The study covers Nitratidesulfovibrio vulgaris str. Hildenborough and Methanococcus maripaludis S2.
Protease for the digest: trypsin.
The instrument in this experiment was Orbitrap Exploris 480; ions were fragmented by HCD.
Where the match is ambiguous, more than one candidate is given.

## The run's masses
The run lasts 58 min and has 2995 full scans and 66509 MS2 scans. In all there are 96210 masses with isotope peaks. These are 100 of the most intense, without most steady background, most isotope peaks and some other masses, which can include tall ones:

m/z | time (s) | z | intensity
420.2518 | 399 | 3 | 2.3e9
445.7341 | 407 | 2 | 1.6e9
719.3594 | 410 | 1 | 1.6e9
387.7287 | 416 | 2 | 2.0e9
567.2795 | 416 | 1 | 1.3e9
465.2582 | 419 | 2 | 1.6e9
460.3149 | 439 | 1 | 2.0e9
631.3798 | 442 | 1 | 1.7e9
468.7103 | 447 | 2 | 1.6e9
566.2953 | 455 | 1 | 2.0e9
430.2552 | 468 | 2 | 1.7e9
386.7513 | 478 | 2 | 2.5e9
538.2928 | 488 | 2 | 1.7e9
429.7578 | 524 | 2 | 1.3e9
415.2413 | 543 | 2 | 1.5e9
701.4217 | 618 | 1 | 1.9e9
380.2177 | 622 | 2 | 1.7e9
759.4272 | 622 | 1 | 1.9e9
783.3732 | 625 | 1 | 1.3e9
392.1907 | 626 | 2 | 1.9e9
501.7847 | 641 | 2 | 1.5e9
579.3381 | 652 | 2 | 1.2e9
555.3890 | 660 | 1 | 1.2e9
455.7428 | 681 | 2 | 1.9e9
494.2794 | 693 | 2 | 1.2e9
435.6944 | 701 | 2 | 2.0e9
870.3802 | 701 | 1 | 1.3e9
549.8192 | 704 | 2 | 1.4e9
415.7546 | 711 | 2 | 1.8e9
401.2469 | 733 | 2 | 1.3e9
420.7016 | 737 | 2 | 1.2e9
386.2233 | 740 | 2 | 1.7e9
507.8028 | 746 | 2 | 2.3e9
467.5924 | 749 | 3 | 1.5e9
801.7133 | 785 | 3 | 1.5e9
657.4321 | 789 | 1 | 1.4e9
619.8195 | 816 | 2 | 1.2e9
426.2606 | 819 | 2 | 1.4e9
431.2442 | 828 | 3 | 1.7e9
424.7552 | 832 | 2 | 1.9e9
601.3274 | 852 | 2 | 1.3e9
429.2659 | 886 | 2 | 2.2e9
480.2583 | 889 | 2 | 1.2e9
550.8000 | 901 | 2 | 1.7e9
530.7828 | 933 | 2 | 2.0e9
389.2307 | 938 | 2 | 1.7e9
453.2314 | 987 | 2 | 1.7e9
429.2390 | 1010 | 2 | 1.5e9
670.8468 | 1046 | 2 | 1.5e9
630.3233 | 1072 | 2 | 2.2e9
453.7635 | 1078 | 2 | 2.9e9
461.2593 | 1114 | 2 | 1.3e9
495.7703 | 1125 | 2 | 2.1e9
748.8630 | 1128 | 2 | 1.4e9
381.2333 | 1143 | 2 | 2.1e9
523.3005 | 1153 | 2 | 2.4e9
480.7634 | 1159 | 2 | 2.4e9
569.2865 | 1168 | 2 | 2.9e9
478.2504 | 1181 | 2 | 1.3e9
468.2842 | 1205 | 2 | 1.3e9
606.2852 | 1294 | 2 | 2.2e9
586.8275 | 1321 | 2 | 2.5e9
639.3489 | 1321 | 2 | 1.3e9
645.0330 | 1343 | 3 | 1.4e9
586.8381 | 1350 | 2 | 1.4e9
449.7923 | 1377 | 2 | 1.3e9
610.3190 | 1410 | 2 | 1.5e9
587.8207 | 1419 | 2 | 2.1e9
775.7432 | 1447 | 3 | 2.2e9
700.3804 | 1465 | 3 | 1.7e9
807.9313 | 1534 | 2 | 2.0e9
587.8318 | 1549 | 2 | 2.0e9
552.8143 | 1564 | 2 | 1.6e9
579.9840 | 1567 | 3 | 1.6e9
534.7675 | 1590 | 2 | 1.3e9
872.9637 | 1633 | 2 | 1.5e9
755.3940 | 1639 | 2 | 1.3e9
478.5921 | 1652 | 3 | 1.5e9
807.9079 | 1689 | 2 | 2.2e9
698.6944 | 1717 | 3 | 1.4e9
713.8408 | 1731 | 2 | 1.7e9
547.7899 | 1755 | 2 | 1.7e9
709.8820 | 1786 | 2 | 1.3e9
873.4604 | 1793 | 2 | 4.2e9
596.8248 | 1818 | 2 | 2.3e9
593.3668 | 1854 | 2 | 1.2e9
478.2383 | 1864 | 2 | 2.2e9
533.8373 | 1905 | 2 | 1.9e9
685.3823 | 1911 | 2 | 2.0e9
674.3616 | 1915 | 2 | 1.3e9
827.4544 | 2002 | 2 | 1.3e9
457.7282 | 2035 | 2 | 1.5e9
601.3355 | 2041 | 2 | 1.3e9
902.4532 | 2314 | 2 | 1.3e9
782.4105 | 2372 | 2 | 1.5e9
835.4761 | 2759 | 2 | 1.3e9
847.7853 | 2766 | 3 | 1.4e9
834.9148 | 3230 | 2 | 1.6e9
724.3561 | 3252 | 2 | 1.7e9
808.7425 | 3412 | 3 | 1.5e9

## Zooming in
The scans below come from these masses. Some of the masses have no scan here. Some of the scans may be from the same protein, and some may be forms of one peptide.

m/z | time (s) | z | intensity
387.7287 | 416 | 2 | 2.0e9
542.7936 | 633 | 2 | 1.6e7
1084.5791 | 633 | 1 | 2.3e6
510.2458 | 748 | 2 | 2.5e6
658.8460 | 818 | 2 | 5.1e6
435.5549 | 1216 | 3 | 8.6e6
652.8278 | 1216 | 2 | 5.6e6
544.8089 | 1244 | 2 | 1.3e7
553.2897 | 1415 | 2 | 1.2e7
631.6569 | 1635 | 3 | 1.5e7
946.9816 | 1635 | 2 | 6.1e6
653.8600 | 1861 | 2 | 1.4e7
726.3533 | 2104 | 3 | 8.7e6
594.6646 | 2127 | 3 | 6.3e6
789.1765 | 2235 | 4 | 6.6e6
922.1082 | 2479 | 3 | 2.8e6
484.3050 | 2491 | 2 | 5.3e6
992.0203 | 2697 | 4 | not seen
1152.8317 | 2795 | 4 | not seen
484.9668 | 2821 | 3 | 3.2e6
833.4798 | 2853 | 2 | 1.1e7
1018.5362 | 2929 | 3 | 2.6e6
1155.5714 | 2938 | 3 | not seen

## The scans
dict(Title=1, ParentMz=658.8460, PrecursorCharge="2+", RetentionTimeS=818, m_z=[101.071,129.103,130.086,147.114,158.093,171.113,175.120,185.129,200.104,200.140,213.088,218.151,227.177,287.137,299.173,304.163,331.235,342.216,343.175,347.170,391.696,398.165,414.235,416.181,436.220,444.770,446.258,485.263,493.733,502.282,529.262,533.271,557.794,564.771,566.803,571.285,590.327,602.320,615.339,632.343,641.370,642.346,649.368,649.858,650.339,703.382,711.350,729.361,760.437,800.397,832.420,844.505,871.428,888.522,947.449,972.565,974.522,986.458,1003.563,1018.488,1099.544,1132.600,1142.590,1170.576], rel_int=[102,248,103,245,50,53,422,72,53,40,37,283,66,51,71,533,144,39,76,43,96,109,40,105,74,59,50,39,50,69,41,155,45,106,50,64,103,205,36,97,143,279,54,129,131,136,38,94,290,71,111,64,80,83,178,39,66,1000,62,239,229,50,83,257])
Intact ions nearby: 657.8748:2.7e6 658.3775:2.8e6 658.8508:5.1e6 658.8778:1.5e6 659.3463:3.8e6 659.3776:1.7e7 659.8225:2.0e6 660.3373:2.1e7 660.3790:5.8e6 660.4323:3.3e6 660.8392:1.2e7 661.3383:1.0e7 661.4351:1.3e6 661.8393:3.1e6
Possible sequences:
- RADVEASAADIAK	0.99
From: Spermatogenesis-associated protein 20-like TRX domain-containing protein (DVU_0725, Q72E54, Nitratidesulfovibrio vulgaris)
Identified fragments:
y1-H2O: 129.10
y1-NH3: 130.09
y1: 147.11
y2-H2O: 200.14
y2: 218.15
y3: 331.24
b3: 343.18
b8-H2O 2+: 391.70
b9 2+: 436.22
y4: 446.26
b10 2+: 493.73
b5: 571.29
parent-NH3 2+: 650.34
b7-H2O: 711.35
b7: 729.36
b8: 800.40
b9: 871.43
y10: 974.52
b10: 986.46
b11: 1099.54
y12-H2O: 1142.59
b12: 1170.58
Another precursor seems to contribute: VAQADEAVSVGDR [z=2] - b2 171.11, y1 175.12, b3 299.17, y3 347.17, y5 533.27, y6 632.34, y8 832.42, y9 947.45, y10 1018.49

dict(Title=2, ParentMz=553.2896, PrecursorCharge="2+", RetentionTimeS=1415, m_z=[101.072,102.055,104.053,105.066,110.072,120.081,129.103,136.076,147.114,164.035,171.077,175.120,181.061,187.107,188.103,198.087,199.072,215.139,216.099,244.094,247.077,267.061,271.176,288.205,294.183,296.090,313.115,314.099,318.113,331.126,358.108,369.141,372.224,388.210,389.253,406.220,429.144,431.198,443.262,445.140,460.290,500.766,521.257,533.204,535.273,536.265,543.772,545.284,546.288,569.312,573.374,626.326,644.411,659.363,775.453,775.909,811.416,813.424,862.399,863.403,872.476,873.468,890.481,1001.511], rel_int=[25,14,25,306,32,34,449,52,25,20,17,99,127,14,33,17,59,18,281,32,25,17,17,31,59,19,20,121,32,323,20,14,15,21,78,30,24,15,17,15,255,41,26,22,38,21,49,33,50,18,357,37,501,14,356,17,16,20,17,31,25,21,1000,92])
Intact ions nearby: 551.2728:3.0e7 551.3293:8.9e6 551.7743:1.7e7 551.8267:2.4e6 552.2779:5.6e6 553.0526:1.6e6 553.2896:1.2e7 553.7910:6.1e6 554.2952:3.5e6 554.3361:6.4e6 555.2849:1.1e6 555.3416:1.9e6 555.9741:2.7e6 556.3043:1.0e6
Possible sequences:
- SQDMALATLR	0.99
From: Spermatogenesis-associated protein 20-like TRX domain-containing protein (DVU_0725, Q72E54, Nitratidesulfovibrio vulgaris)
Identified fragments:
immonium Q: 101.07
immonium M: 104.05
y1: 175.12
a2: 188.10
b2-H2O: 198.09
b2-NH3: 199.07
TL internal: 215.14
b2: 216.10
QD internal: 244.09
DM internal: 247.08
y2-NH3: 271.18
y2: 288.21
b3-H2O: 313.12
b3-NH3: 314.10
DMA internal: 318.11
b3: 331.13
y3-NH3: 372.22
y3: 389.25
DMAL internal: 431.20
y4-NH3: 443.26
b4-NH3: 445.14
y4: 460.29
y9-H2O 2+: 500.77
b5: 533.20
y5: 573.37
y6: 644.41
y7: 775.45
y8-H2O: 872.48
y8: 890.48
y9-NH3: 1001.51

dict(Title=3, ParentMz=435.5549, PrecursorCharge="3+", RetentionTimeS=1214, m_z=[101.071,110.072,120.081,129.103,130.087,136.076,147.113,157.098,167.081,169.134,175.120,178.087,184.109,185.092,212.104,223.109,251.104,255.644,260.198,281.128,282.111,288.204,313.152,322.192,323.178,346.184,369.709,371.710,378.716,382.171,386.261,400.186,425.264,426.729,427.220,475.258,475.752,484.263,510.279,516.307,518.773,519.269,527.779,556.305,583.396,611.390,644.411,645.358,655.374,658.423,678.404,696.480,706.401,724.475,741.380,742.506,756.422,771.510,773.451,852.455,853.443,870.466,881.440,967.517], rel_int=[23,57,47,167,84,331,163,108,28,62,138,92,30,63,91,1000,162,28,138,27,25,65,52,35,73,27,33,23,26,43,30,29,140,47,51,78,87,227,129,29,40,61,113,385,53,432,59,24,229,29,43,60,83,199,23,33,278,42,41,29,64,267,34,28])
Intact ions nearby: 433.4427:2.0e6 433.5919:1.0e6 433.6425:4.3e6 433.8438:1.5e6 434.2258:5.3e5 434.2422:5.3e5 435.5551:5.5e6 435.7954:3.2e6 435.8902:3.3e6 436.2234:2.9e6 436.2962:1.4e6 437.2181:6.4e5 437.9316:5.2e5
Possible sequences:
- SYSPNTVMHLR	0.99
From: Spermatogenesis-associated protein 20-like TRX domain-containing protein (DVU_0725, Q72E54, Nitratidesulfovibrio vulgaris)
Identified fragments:
immonium H: 110.07
immonium Y: 136.08
SP-CO internal: 157.10
SP-H2O internal: 167.08
y1: 175.12
PN-CO internal: 184.11
SP internal: 185.09
PN internal: 212.10
a2: 223.11
b2: 251.10
y2: 288.20
PNT internal: 313.15
y8 3+: 323.18
y6-H2O 2+: 369.71
y6 2+: 378.72
SPNT internal: 400.19
y3: 425.26
y7-H2O 2+: 426.73
y7-NH3 2+: 427.22
y8-H2O 2+: 475.26
y8-NH3 2+: 475.75
y8 2+: 484.26
y9-H2O 2+: 518.77
y9-NH3 2+: 519.27
y9 2+: 527.78
y4: 556.31
y5: 655.37
y6: 756.42
y7-H2O: 852.46
y7-NH3: 853.44
y7: 870.47
y8: 967.52
Another precursor seems to contribute: VLRLELK [z=2] - y1 147.11, y2 260.20, b5 611.39, y5 658.42, b6 724.48, y6 771.51

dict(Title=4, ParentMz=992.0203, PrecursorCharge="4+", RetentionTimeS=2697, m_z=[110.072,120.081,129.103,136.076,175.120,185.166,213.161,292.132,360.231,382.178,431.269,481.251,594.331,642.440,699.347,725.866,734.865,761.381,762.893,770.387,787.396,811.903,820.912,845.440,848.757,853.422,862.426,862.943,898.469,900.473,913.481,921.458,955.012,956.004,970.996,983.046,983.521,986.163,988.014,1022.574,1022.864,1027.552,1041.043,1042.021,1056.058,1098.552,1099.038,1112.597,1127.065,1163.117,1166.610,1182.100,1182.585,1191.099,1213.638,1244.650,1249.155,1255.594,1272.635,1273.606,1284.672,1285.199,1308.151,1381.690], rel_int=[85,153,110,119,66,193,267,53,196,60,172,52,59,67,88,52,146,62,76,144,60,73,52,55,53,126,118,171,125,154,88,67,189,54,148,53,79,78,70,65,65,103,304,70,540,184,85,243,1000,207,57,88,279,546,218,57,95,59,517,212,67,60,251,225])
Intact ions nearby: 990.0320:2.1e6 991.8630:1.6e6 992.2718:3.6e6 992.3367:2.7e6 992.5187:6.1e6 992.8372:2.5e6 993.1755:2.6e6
Possible sequences:
- EGHNVLHLPLGDDAATTLGIDAEELAFRHDDILAGLR	0.90
From: Spermatogenesis-associated protein 20-like TRX domain-containing protein (DVU_0725, Q72E54, Nitratidesulfovibrio vulgaris)
Identified fragments:
immonium H: 110.07
immonium F: 120.08
y1: 175.12
y6: 642.44
b13 2+: 699.35
b14-H2O 2+: 725.87
b14 2+: 734.87
b15-H2O 2+: 761.38
b15 2+: 770.39
b7: 787.40
b16-H2O 2+: 811.90
b16 2+: 820.91
b17-H2O 2+: 862.43
b8: 900.47
y16 2+: 913.48
y17 2+: 971.00
b28 3+: 986.16
y18 2+: 1027.55
y19 2+: 1056.06
y20 2+: 1112.60
y21 2+: 1163.12
y22 2+: 1213.64
y23 2+: 1249.16
y24 2+: 1284.67

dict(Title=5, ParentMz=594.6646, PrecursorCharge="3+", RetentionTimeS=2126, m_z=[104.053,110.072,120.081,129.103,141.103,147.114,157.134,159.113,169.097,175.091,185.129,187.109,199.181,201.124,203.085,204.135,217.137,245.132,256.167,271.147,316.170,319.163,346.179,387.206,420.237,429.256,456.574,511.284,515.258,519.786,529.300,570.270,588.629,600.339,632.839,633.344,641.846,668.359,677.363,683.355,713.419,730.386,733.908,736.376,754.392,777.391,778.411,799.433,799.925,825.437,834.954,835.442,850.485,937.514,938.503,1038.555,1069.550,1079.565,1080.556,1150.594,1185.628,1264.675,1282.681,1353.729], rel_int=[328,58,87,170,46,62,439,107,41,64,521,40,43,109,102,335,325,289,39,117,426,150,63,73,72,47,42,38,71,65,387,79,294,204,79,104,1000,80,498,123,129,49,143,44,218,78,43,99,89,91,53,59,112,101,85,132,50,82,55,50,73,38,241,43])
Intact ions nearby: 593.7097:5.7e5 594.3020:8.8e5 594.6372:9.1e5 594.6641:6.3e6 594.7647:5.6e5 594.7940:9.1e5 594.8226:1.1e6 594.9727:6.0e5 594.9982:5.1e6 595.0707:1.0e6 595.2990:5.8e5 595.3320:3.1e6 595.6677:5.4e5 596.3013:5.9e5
Possible sequences:
- LAMLAPFTSHLAPIDGK	0.99
From: Spermatogenesis-associated protein 20-like TRX domain-containing protein (DVU_0725, Q72E54, Nitratidesulfovibrio vulgaris)
Identified fragments:
immonium M: 104.05
immonium H: 110.07
immonium F: 120.08
y1-H2O: 129.10
AP-CO internal: 141.10
y1: 147.11
a2: 157.13
AP internal: 169.10
AM-CO internal: 175.09
b2: 185.13
y2-NH3: 187.11
AM internal: 203.09
y2: 204.14
ML-CO internal: 217.14
ML internal: 245.13
b3: 316.17
y3: 319.16
PFT internal: 346.18
AMLA internal: 387.21
b4: 429.26
y5-H2O: 511.28
y10 2+: 519.79
y5: 529.30
PFTSH internal: 570.27
y6: 600.34
y12-H2O 2+: 632.84
y12-H2O 2+ isotope: 633.34
y12 2+: 641.85
y13-H2O 2+: 668.36
y13 2+: 677.36
PFTSHL internal: 683.36
y7: 713.42
y14 2+: 733.91
y15 2+: 799.43
y16 2+: 834.95
y8: 850.49
y9: 937.51
y10: 1038.56
b10: 1069.55
y11: 1185.63
y12-H2O: 1264.68
y12: 1282.68
y13: 1353.73

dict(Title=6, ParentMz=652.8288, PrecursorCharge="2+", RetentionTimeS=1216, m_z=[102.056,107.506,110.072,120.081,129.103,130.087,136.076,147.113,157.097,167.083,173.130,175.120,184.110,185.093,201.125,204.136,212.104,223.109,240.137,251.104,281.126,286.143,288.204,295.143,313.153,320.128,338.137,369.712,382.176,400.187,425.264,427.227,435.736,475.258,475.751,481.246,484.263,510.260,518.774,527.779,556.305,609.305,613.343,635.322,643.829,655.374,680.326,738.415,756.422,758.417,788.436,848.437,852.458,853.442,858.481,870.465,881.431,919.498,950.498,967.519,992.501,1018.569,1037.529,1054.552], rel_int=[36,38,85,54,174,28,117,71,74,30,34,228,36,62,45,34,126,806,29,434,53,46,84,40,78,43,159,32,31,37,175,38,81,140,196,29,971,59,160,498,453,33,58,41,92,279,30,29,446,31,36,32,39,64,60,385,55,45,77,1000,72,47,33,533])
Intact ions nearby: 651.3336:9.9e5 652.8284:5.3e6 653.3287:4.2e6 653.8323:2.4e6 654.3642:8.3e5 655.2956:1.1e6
The same neutral mass as scan 3, at another charge and at about the same time. Recurring here: scan 3's y3, y4, y5, y6, y7, y8, y8 2+ and y9 2+.
Possible sequences:
- SYSPNTVMHLR	0.99
From: Spermatogenesis-associated protein 20-like TRX domain-containing protein (DVU_0725, Q72E54, Nitratidesulfovibrio vulgaris)
Identified fragments:
immonium H: 110.07
immonium Y: 136.08
SP-CO internal: 157.10
SP-H2O internal: 167.08
TV-CO internal: 173.13
y1: 175.12
PN-CO internal: 184.11
SP internal: 185.09
TV internal: 201.13
PN internal: 212.10
a2: 223.11
b2: 251.10
y2: 288.20
PNT-H2O internal: 295.14
PNT internal: 313.15
b3-H2O: 320.13
b3: 338.14
y6-H2O 2+: 369.71
SPNT internal: 400.19
y3: 425.26
y7-NH3 2+: 427.23
y7 2+: 435.74
y8-H2O 2+: 475.26
y8-NH3 2+: 475.75
y8 2+: 484.26
y9-H2O 2+: 518.77
y9 2+: 527.78
y4: 556.31
y10 2+: 609.31
y5: 655.37
PNTVMH internal: 680.33
y6-H2O: 738.42
y6: 756.42
y7-H2O: 852.46
y7-NH3: 853.44
y7: 870.47
y8-NH3: 950.50
y8: 967.52
y9-NH3: 1037.53
y9: 1054.55

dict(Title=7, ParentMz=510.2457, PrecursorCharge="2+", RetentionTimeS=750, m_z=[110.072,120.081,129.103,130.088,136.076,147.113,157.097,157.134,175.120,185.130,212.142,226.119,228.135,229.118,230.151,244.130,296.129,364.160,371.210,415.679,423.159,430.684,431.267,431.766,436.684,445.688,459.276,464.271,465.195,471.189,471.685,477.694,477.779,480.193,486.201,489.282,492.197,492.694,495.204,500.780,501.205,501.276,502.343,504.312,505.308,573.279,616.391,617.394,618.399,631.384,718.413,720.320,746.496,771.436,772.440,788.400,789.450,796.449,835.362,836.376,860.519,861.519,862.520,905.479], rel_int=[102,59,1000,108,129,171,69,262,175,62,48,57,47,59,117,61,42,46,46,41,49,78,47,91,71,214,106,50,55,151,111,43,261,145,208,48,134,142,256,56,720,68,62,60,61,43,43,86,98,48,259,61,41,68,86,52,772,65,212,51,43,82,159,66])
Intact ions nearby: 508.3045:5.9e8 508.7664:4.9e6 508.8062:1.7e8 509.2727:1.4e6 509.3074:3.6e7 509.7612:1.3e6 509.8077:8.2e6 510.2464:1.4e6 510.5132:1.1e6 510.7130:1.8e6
Possible sequences: none found

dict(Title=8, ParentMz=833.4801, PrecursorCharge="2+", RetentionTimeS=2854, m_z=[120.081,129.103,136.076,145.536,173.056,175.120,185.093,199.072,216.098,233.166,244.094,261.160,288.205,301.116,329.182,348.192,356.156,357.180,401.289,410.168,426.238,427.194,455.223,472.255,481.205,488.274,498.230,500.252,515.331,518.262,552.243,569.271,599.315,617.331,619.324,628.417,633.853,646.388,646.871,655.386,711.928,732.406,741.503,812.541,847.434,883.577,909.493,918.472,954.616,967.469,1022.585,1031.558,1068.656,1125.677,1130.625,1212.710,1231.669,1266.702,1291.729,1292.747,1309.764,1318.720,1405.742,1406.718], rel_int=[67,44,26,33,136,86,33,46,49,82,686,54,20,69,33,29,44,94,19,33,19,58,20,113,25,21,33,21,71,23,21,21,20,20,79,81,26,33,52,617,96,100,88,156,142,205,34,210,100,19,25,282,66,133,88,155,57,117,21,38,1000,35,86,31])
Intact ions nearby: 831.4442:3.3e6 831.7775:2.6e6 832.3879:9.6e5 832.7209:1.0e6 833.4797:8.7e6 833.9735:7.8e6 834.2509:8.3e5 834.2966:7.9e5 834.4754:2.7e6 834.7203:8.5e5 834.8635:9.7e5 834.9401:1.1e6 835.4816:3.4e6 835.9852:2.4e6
Possible sequences:
- DGALPSGNAAALLNLLR	0.90
From: Spermatogenesis-associated protein 20-like TRX domain-containing protein (DVU_0725, Q72E54, Nitratidesulfovibrio vulgaris)
Identified fragments:
b2: 173.06
y1: 175.12
PS internal: 185.09
a3: 216.10
b3: 244.09
y2: 288.21
a4: 329.18
PSGN internal: 356.16
b4: 357.18
y3: 401.29
PSGNA internal: 427.19
PSGNAA internal: 498.23
y4: 515.33
y5: 628.42
y13-NH3 2+: 646.87
y13 2+: 655.39
y14 2+: 711.93
y6: 741.50
y7: 812.54
y8: 883.58
y9: 954.62
y10: 1068.66
y11: 1125.68
y12: 1212.71
y13-NH3: 1292.75
y13: 1309.76
Another precursor seems to contribute: LFSSTVLADLFPAER [z=2] - b2 261.16, b3 348.19, y4 472.26, y5 619.32, y6 732.41, y7 847.43, y8 918.47, y9 1031.56, y10 1130.63, y11 1231.67, y13 1405.74

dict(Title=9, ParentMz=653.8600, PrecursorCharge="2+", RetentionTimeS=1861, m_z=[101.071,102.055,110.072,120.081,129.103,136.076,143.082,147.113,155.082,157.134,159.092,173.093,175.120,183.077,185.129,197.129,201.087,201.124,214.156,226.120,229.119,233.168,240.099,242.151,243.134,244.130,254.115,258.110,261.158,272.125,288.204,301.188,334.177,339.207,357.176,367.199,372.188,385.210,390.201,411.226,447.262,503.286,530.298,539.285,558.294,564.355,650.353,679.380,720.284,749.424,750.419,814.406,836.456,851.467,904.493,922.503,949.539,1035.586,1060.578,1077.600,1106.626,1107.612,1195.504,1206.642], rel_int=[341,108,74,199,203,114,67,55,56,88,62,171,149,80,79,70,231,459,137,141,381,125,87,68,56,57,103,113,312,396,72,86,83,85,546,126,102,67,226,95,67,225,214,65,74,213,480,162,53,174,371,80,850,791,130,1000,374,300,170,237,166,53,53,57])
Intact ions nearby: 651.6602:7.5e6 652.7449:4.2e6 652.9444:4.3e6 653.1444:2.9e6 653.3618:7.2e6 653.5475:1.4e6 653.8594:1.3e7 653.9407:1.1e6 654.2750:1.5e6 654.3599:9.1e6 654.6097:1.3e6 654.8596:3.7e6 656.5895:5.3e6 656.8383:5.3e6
Possible sequences:
- EAALATADYILR	0.99
From: Spermatogenesis-associated protein 20-like TRX domain-containing protein (DVU_0725, Q72E54, Nitratidesulfovibrio vulgaris)
Identified fragments:
a1: 102.06
immonium Y: 136.08
a2: 173.09
y1: 175.12
b2-H2O: 183.08
b2: 201.09
a3: 244.13
b3-H2O: 254.12
b3: 272.13
y2: 288.20
b4-H2O: 367.20
b4: 385.21
b6-H2O: 539.29
y4: 564.36
y5: 679.38
y6: 750.42
y7: 851.47
y8-H2O: 904.49
y8: 922.50
y9: 1035.59
y10: 1106.63
Another precursor seems to contribute: VEQISVFLENK [z=2] - y1 147.11, b2 229.12, y2 261.16, b3 357.18, y3 390.20, y4 503.29, y5 650.35, y6 749.42, y7 836.46, y8 949.54, y9 1077.60, y10 1206.64

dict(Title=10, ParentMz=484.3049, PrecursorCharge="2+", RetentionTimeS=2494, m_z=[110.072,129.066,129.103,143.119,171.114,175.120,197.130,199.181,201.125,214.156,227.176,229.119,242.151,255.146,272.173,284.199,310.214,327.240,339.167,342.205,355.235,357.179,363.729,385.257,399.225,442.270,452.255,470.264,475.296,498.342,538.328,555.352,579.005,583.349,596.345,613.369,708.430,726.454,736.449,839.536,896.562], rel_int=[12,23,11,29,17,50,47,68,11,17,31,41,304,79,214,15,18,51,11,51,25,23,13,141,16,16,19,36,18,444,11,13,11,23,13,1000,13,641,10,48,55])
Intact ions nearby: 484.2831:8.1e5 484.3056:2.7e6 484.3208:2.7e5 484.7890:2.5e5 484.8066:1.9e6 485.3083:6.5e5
Possible sequences:
- AGLLDLIPR	0.99
From: Spermatogenesis-associated protein 20-like TRX domain-containing protein (DVU_0725, Q72E54, Nitratidesulfovibrio vulgaris)
Identified fragments:
b2: 129.07
GL-CO internal: 143.12
GL internal: 171.11
y1: 175.12
LL-CO internal: 199.18
LD-CO internal: 201.13
a3: 214.16
LL internal: 227.18
LD internal: 229.12
b3: 242.15
y2-NH3: 255.15
y2: 272.17
GLL internal: 284.20
a4: 327.24
LLD internal: 342.21
b4: 355.24
y6 2+: 363.73
y3: 385.26
GLLD internal: 399.23
a5: 442.27
b5-H2O: 452.26
b5: 470.26
parent-H2O 2+: 475.30
y4: 498.34
a6: 555.35
b6: 583.35
y5-NH3: 596.35
y5: 613.37
y6: 726.45
y7: 839.54
y8: 896.56

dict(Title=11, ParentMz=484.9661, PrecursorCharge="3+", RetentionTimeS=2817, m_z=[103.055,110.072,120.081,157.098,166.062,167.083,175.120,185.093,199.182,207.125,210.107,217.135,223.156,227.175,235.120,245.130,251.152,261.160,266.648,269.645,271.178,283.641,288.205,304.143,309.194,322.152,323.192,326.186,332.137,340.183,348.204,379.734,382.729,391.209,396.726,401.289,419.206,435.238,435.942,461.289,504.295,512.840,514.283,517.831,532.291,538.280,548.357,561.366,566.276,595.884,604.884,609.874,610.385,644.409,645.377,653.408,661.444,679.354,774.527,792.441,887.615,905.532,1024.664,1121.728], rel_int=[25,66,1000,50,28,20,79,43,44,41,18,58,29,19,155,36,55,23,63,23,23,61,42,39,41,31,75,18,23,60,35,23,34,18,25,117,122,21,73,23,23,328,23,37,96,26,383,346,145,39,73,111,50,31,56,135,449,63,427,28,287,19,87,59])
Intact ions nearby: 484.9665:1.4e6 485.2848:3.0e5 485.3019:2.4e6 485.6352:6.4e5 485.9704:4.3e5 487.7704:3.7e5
Possible sequences:
- FPSPHLLLFLLR	0.99
From: Spermatogenesis-associated protein 20-like TRX domain-containing protein (DVU_0725, Q72E54, Nitratidesulfovibrio vulgaris)
Identified fragments:
immonium H: 110.07
immonium F: 120.08
PS-CO internal: 157.10
PS-H2O internal: 167.08
y1: 175.12
PS internal: 185.09
LL-CO internal: 199.18
PH-CO internal: 207.13
a2: 217.14
HL-CO internal: 223.16
LL internal: 227.18
PH internal: 235.12
b2: 245.13
HL internal: 251.15
LF internal: 261.16
y2-NH3: 271.18
b5 2+: 283.64
y2: 288.21
SPH-H2O internal: 304.14
SPH internal: 322.15
b6 2+: 340.18
PHL internal: 348.20
b7 2+: 396.73
y3: 401.29
PSPH internal: 419.21
SPHL internal: 435.24
y11 3+: 435.94
PHLL internal: 461.29
y8 2+: 512.84
PSPHL internal: 532.29
a5: 538.28
y4: 548.36
y9 2+: 561.37
b5: 566.28
y10-H2O 2+: 595.88
y10 2+: 604.88
y5-NH3: 644.41
PSPHLL internal: 645.38
y11 2+: 653.41
y5: 661.44
b6: 679.35
y6: 774.53
b7: 792.44
y7: 887.62
b8: 905.53
y8: 1024.66
y9: 1121.73

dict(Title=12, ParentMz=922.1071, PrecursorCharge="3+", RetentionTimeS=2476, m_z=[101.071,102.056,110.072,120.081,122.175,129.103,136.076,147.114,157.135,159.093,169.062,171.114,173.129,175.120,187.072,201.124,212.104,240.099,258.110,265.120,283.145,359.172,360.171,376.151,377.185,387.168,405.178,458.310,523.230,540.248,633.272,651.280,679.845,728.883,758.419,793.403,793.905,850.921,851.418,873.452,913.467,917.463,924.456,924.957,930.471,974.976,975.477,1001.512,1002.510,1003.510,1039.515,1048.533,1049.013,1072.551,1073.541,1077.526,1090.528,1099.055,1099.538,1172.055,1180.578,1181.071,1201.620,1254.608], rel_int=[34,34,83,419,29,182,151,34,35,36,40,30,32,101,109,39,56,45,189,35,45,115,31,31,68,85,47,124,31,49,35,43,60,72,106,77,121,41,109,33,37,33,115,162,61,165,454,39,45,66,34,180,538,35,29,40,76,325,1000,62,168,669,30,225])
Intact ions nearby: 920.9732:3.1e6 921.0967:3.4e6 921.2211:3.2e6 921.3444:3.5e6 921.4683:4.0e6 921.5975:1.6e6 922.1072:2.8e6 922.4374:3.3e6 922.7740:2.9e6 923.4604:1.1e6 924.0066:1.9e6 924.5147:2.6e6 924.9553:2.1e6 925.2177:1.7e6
Possible sequences:
- EGAFYTFTFDEVREAAGDNADLAVR	0.99
From: Spermatogenesis-associated protein 20-like TRX domain-containing protein (DVU_0725, Q72E54, Nitratidesulfovibrio vulgaris)
Identified fragments:
a1: 102.06
immonium F: 120.08
immonium Y: 136.08
b2-H2O: 169.06
y1: 175.12
b2: 187.07
b3-H2O: 240.10
b3: 258.11
a4: 377.19
b4-H2O: 387.17
b4: 405.18
y4: 458.31
b6-H2O: 651.28
y14 2+: 728.88
y7: 758.42
y15 2+: 793.40
y15 2+ isotope: 793.91
y16 2+: 850.92
y8: 873.45
y17 2+: 924.46
y17 2+ isotope: 924.96
y9: 930.47
y18 2+: 974.98
y10: 1001.51
y10 isotope: 1002.51
y19-H2O 2+: 1039.52
y11: 1072.55
y20-NH3 2+: 1090.53
y21-NH3 2+: 1172.06
y21 2+: 1180.58

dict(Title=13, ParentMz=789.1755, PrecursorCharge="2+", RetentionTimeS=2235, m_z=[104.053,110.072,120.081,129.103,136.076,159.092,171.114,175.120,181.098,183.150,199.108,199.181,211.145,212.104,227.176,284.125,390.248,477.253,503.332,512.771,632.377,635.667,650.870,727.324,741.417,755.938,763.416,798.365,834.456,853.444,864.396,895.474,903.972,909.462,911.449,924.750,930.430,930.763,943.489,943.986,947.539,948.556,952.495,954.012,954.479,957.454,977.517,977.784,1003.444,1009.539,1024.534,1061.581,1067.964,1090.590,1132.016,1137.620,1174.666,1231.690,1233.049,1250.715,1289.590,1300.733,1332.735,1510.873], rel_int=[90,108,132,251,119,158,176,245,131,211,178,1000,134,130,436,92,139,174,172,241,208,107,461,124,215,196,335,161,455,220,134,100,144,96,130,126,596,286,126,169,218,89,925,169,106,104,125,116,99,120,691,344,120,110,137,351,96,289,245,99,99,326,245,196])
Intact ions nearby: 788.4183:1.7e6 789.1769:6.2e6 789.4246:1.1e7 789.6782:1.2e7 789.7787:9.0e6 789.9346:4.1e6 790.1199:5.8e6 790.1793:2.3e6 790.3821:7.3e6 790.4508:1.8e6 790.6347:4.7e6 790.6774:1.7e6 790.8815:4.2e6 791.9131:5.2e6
Possible sequences: no peptide assigned

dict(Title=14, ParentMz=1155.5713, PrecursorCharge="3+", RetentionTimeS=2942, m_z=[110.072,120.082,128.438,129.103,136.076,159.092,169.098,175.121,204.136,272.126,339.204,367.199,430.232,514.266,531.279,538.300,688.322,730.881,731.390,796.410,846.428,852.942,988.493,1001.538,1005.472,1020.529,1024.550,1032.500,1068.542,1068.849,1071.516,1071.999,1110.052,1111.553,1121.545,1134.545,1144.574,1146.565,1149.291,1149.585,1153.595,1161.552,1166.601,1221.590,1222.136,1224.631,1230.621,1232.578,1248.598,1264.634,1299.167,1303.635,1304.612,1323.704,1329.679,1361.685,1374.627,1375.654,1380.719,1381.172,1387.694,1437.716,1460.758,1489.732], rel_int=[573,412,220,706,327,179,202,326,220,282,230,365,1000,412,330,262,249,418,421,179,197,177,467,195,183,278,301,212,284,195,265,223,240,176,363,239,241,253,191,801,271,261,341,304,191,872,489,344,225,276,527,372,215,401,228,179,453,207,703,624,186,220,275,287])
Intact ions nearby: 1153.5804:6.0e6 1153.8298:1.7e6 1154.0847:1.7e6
Possible sequences:
- EAALATADYILRDMALSGGGLAAAEDADSLTPEGK isolated at M+1	0.90
From: Spermatogenesis-associated protein 20-like TRX domain-containing protein (DVU_0725, Q72E54, Nitratidesulfovibrio vulgaris)
Identified fragments:
y1-H2O: 129.10
immonium Y: 136.08
y2: 204.14
b3: 272.13
b4-H2O: 367.20
y4: 430.23
y5: 531.28
y7: 731.39
y8: 846.43
y10: 1032.50
parent-NH3 3+: 1149.59
y11: 1161.55
y12: 1232.58
y13: 1303.64
y14: 1374.63

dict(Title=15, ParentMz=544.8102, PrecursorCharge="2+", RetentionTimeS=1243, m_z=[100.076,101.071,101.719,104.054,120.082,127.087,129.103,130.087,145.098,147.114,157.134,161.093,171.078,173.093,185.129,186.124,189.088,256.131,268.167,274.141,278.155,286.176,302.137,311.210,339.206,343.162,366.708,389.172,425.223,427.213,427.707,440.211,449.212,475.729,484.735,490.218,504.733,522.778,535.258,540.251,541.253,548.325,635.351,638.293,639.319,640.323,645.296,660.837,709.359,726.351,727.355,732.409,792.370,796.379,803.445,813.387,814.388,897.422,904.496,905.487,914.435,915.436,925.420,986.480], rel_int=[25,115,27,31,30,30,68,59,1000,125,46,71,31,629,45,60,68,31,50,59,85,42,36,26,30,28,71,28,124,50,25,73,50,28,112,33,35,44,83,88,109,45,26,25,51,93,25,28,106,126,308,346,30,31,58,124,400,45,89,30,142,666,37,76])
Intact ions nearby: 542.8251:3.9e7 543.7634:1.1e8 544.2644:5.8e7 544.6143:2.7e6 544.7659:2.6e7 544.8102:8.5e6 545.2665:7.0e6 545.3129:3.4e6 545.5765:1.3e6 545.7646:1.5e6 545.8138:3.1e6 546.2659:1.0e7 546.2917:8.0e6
Possible sequences:
- LATAPSPYLR	0.90
From: Spermatogenesis-associated protein 20-like TRX domain-containing protein (DVU_0725, Q72E54, Nitratidesulfovibrio vulgaris)
Identified fragments:
a2: 157.13
b2: 185.13
b3-H2O: 268.17
b3: 286.18
b4-H2O: 339.21
y6 2+: 366.71
y4: 548.33
y5: 635.35
y6: 732.41
y7: 803.45
y8: 904.50
Another precursor seems to contribute: TATSSVDFMK [z=2] - y1 147.11, b2 173.09, b3 274.14, y2 278.16, y3 425.22, y4 540.25, y5 639.32, y6 726.35, y7 813.39, y8 914.44

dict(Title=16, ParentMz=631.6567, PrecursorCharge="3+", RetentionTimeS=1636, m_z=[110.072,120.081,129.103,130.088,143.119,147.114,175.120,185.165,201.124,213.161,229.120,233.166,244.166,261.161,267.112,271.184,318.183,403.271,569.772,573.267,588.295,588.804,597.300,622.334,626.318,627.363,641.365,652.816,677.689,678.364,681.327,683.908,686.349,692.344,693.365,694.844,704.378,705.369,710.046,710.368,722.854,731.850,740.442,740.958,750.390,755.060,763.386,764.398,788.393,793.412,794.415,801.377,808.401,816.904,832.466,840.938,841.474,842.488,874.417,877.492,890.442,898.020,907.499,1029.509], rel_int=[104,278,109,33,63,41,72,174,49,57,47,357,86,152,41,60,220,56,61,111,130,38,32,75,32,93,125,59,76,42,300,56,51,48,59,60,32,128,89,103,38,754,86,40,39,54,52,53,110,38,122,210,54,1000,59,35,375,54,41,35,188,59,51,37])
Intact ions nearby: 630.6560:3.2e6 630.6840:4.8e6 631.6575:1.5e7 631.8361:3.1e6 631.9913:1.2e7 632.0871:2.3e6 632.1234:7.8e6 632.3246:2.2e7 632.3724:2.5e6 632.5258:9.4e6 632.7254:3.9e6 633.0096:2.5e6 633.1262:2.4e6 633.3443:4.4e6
Possible sequences:
- LFGITGEGNIADESTGRR	0.99
From: Spermatogenesis-associated protein 20-like TRX domain-containing protein (DVU_0725, Q72E54, Nitratidesulfovibrio vulgaris)
Identified fragments:
immonium F: 120.08
y1: 175.12
a2: 233.17
b2: 261.16
b3: 318.18
y11 2+: 588.30
y12 2+: 652.82
y13 2+: 681.33
y6: 705.37
y14 2+: 731.85
y15 2+: 788.39
y16 2+: 816.90
y17 2+: 890.44
Another precursor seems to contribute: SRAEELDIDPGFAEDRDLHIHVPAGATPK [z=5] - y1 147.11, y2 244.17, b5 573.27, y7 641.37, b6 686.35, b7 801.38, y9 877.49

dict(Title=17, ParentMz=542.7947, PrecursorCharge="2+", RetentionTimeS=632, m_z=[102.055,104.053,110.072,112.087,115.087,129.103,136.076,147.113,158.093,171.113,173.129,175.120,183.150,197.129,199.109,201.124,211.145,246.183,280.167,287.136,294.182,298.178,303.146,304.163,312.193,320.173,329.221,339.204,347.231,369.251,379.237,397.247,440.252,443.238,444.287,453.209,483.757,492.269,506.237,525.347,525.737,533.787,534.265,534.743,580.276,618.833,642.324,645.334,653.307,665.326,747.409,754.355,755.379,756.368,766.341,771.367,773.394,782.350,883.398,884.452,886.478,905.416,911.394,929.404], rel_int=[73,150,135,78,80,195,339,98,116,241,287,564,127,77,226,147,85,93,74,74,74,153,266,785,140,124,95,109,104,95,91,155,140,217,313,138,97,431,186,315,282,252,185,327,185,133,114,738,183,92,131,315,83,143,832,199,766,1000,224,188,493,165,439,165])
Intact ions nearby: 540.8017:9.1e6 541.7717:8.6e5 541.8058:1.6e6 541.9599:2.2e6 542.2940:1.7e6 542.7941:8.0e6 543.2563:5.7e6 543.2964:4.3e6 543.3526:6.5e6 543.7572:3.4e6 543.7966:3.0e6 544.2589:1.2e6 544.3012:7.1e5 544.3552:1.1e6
Possible sequences:
- TPLQTTGPNR	0.99
From: Spermatogenesis-associated protein 20-like TRX domain-containing protein (DVU_0725, Q72E54, Nitratidesulfovibrio vulgaris)
Identified fragments:
immonium R-NH3: 112.09
y1-NH3: 158.09
a2: 171.11
y1: 175.12
b2: 199.11
b3-H2O: 294.18
b3: 312.19
PLQ internal: 339.20
b4: 440.25
y4: 443.24
y9-NH3 2+: 483.76
y9 2+: 492.27
parent-H2O 2+: 533.79
y6: 645.33
y7-H2O: 755.38
y7-NH3: 756.37
y7: 773.39
y8: 886.48
Another precursor seems to contribute: YRGEFEER [z=2] - y2 304.16, b2 320.17, b4 506.24, y4 580.28, b5 653.31, y6 766.34, b6 782.35, b7 911.39

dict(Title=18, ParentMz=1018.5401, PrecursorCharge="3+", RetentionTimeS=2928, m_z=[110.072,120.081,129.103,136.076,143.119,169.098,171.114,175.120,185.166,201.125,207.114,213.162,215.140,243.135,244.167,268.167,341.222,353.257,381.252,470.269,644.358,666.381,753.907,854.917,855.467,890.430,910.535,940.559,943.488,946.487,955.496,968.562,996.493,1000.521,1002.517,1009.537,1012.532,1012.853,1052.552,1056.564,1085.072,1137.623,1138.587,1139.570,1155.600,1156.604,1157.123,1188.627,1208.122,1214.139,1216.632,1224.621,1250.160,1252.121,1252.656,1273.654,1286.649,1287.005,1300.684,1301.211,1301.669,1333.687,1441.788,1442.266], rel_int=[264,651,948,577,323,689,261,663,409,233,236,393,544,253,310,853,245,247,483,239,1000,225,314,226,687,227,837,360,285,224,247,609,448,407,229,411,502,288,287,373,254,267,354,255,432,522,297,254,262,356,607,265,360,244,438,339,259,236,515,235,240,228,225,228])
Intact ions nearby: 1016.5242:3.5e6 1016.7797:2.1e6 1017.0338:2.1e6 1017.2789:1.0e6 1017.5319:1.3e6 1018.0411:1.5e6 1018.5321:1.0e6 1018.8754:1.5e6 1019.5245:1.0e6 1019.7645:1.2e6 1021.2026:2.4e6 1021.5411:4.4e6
Possible sequences: unassigned

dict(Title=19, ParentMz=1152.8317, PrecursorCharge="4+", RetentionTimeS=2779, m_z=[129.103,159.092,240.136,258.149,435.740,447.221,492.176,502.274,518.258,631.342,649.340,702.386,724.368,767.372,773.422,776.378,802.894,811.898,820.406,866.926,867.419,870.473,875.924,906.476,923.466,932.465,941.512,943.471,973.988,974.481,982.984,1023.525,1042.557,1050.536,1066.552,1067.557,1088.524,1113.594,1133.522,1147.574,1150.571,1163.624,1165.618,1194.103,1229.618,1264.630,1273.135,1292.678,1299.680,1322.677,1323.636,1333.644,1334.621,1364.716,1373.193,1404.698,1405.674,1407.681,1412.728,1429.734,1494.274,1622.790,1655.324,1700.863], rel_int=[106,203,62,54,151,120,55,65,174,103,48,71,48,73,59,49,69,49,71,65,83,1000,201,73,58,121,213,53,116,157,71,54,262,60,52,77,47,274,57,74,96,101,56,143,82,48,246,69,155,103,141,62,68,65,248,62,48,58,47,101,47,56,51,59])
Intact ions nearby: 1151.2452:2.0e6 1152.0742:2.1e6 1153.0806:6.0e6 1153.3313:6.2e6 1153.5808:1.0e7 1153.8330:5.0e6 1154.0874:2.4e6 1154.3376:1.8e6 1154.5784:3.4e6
Possible sequences: not identified

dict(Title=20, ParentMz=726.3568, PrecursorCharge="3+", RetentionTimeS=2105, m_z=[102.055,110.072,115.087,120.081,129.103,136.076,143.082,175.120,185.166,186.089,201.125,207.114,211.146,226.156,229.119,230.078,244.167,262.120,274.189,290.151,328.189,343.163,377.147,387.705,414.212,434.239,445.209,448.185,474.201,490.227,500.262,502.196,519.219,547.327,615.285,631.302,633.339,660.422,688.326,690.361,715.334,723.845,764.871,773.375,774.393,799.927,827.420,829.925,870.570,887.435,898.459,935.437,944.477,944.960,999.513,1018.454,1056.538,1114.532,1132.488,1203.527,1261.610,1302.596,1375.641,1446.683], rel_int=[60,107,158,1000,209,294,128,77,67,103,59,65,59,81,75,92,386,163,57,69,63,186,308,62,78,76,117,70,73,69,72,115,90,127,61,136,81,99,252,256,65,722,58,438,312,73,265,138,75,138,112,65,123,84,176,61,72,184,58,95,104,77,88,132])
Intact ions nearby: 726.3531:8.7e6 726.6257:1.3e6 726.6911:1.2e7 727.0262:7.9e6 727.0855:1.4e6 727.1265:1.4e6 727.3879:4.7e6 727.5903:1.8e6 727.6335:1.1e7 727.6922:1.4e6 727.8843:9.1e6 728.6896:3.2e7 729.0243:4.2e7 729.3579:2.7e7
Possible sequences:
- AAFNDLVANFDTAHGGFGGAPK	0.99
From: Spermatogenesis-associated protein 20-like TRX domain-containing protein (DVU_0725, Q72E54, Nitratidesulfovibrio vulgaris)
Identified fragments:
immonium H: 110.07
a2: 115.09
immonium F: 120.08
y1-H2O: 129.10
b2: 143.08
AN internal: 186.09
DL-CO internal: 201.13
y2-H2O: 226.16
DL internal: 229.12
ND internal: 230.08
y2: 244.17
FN internal: 262.12
b3: 290.15
DLV internal: 328.19
NDL internal: 343.16
FND internal: 377.15
y9 2+: 414.21
AFND internal: 448.19
y11 2+: 500.26
b5-NH3: 502.20
b5: 519.22
b6-NH3: 615.29
y13 2+: 631.30
y7: 633.34
y14 2+: 688.33
y8: 690.36
y15-NH3 2+: 715.33
y15 2+: 723.85
y16-NH3 2+: 764.87
y16 2+: 773.38
y9: 827.42
y17 2+: 829.93
y18 2+: 887.44
y10: 898.46
y11: 999.51
y12: 1114.53
y13: 1261.61
y14: 1375.64
y15: 1446.68

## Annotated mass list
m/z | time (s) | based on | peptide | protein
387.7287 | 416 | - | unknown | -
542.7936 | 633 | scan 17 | TPLQTTGPNR | Spermatogenesis-associated protein 20-like TRX domain-containing protein (Q72E54)
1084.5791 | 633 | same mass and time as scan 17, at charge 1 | TPLQTTGPNR | Spermatogenesis-associated protein 20-like TRX domain-containing protein (Q72E54)
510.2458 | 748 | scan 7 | unknown | -
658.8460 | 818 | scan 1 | RADVEASAADIAK | Spermatogenesis-associated protein 20-like TRX domain-containing protein (Q72E54)
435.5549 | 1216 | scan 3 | SYSPNTVMHLR | Spermatogenesis-associated protein 20-like TRX domain-containing protein (Q72E54)
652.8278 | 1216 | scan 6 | SYSPNTVMHLR | Spermatogenesis-associated protein 20-like TRX domain-containing protein (Q72E54)
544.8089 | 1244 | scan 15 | LATAPSPYLR | Spermatogenesis-associated protein 20-like TRX domain-containing protein (Q72E54)
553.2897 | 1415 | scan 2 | SQDMALATLR | Spermatogenesis-associated protein 20-like TRX domain-containing protein (Q72E54)
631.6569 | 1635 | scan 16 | LFGITGEGNIADESTGRR | Spermatogenesis-associated protein 20-like TRX domain-containing protein (Q72E54)
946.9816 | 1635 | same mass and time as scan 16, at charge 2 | LFGITGEGNIADESTGRR | Spermatogenesis-associated protein 20-like TRX domain-containing protein (Q72E54)
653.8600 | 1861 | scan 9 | EAALATADYILR | Spermatogenesis-associated protein 20-like TRX domain-containing protein (Q72E54)
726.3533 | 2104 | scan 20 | AAFNDLVANFDTAHGGFGGAPK | Spermatogenesis-associated protein 20-like TRX domain-containing protein (Q72E54)
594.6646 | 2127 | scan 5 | LAMLAPFTSHLAPIDGK | Spermatogenesis-associated protein 20-like TRX domain-containing protein (Q72E54)
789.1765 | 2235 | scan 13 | unknown | -
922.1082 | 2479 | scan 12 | EGAFYTFTFDEVREAAGDNADLAVR | Spermatogenesis-associated protein 20-like TRX domain-containing protein (Q72E54)
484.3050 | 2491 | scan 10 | AGLLDLIPR | Spermatogenesis-associated protein 20-like TRX domain-containing protein (Q72E54)
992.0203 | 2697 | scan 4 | EGHNVLHLPLGDDAATTLGIDAEELAFRHDDILAGLR | Spermatogenesis-associated protein 20-like TRX domain-containing protein (Q72E54)
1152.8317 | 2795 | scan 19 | unknown | -
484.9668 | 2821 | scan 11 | FPSPHLLLFLLR | Spermatogenesis-associated protein 20-like TRX domain-containing protein (Q72E54)
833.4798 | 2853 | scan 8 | DGALPSGNAAALLNLLR | Spermatogenesis-associated protein 20-like TRX domain-containing protein (Q72E54)
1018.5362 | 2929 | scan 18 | unknown | -
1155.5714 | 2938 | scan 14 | EAALATADYILRDMALSGGGLAAAEDADSLTPEGK isolated at M+1 | Spermatogenesis-associated protein 20-like TRX domain-containing protein (Q72E54)

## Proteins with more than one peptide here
- Scans 1, 2, 3, 4, 5, 6, 8, 9, 10, 11, 12, 14, 15, 16, 17 and 20: 15 peptides of Spermatogenesis-associated protein 20-like TRX domain-containing protein (DVU_0725, Q72E54, Nitratidesulfovibrio vulgaris). These scans cover residues 6-25, 143-151, 160-172, 198-231, 241-250, 307-341, 344-423, 564-580, 650-660 and 668-684 of its 715 residues.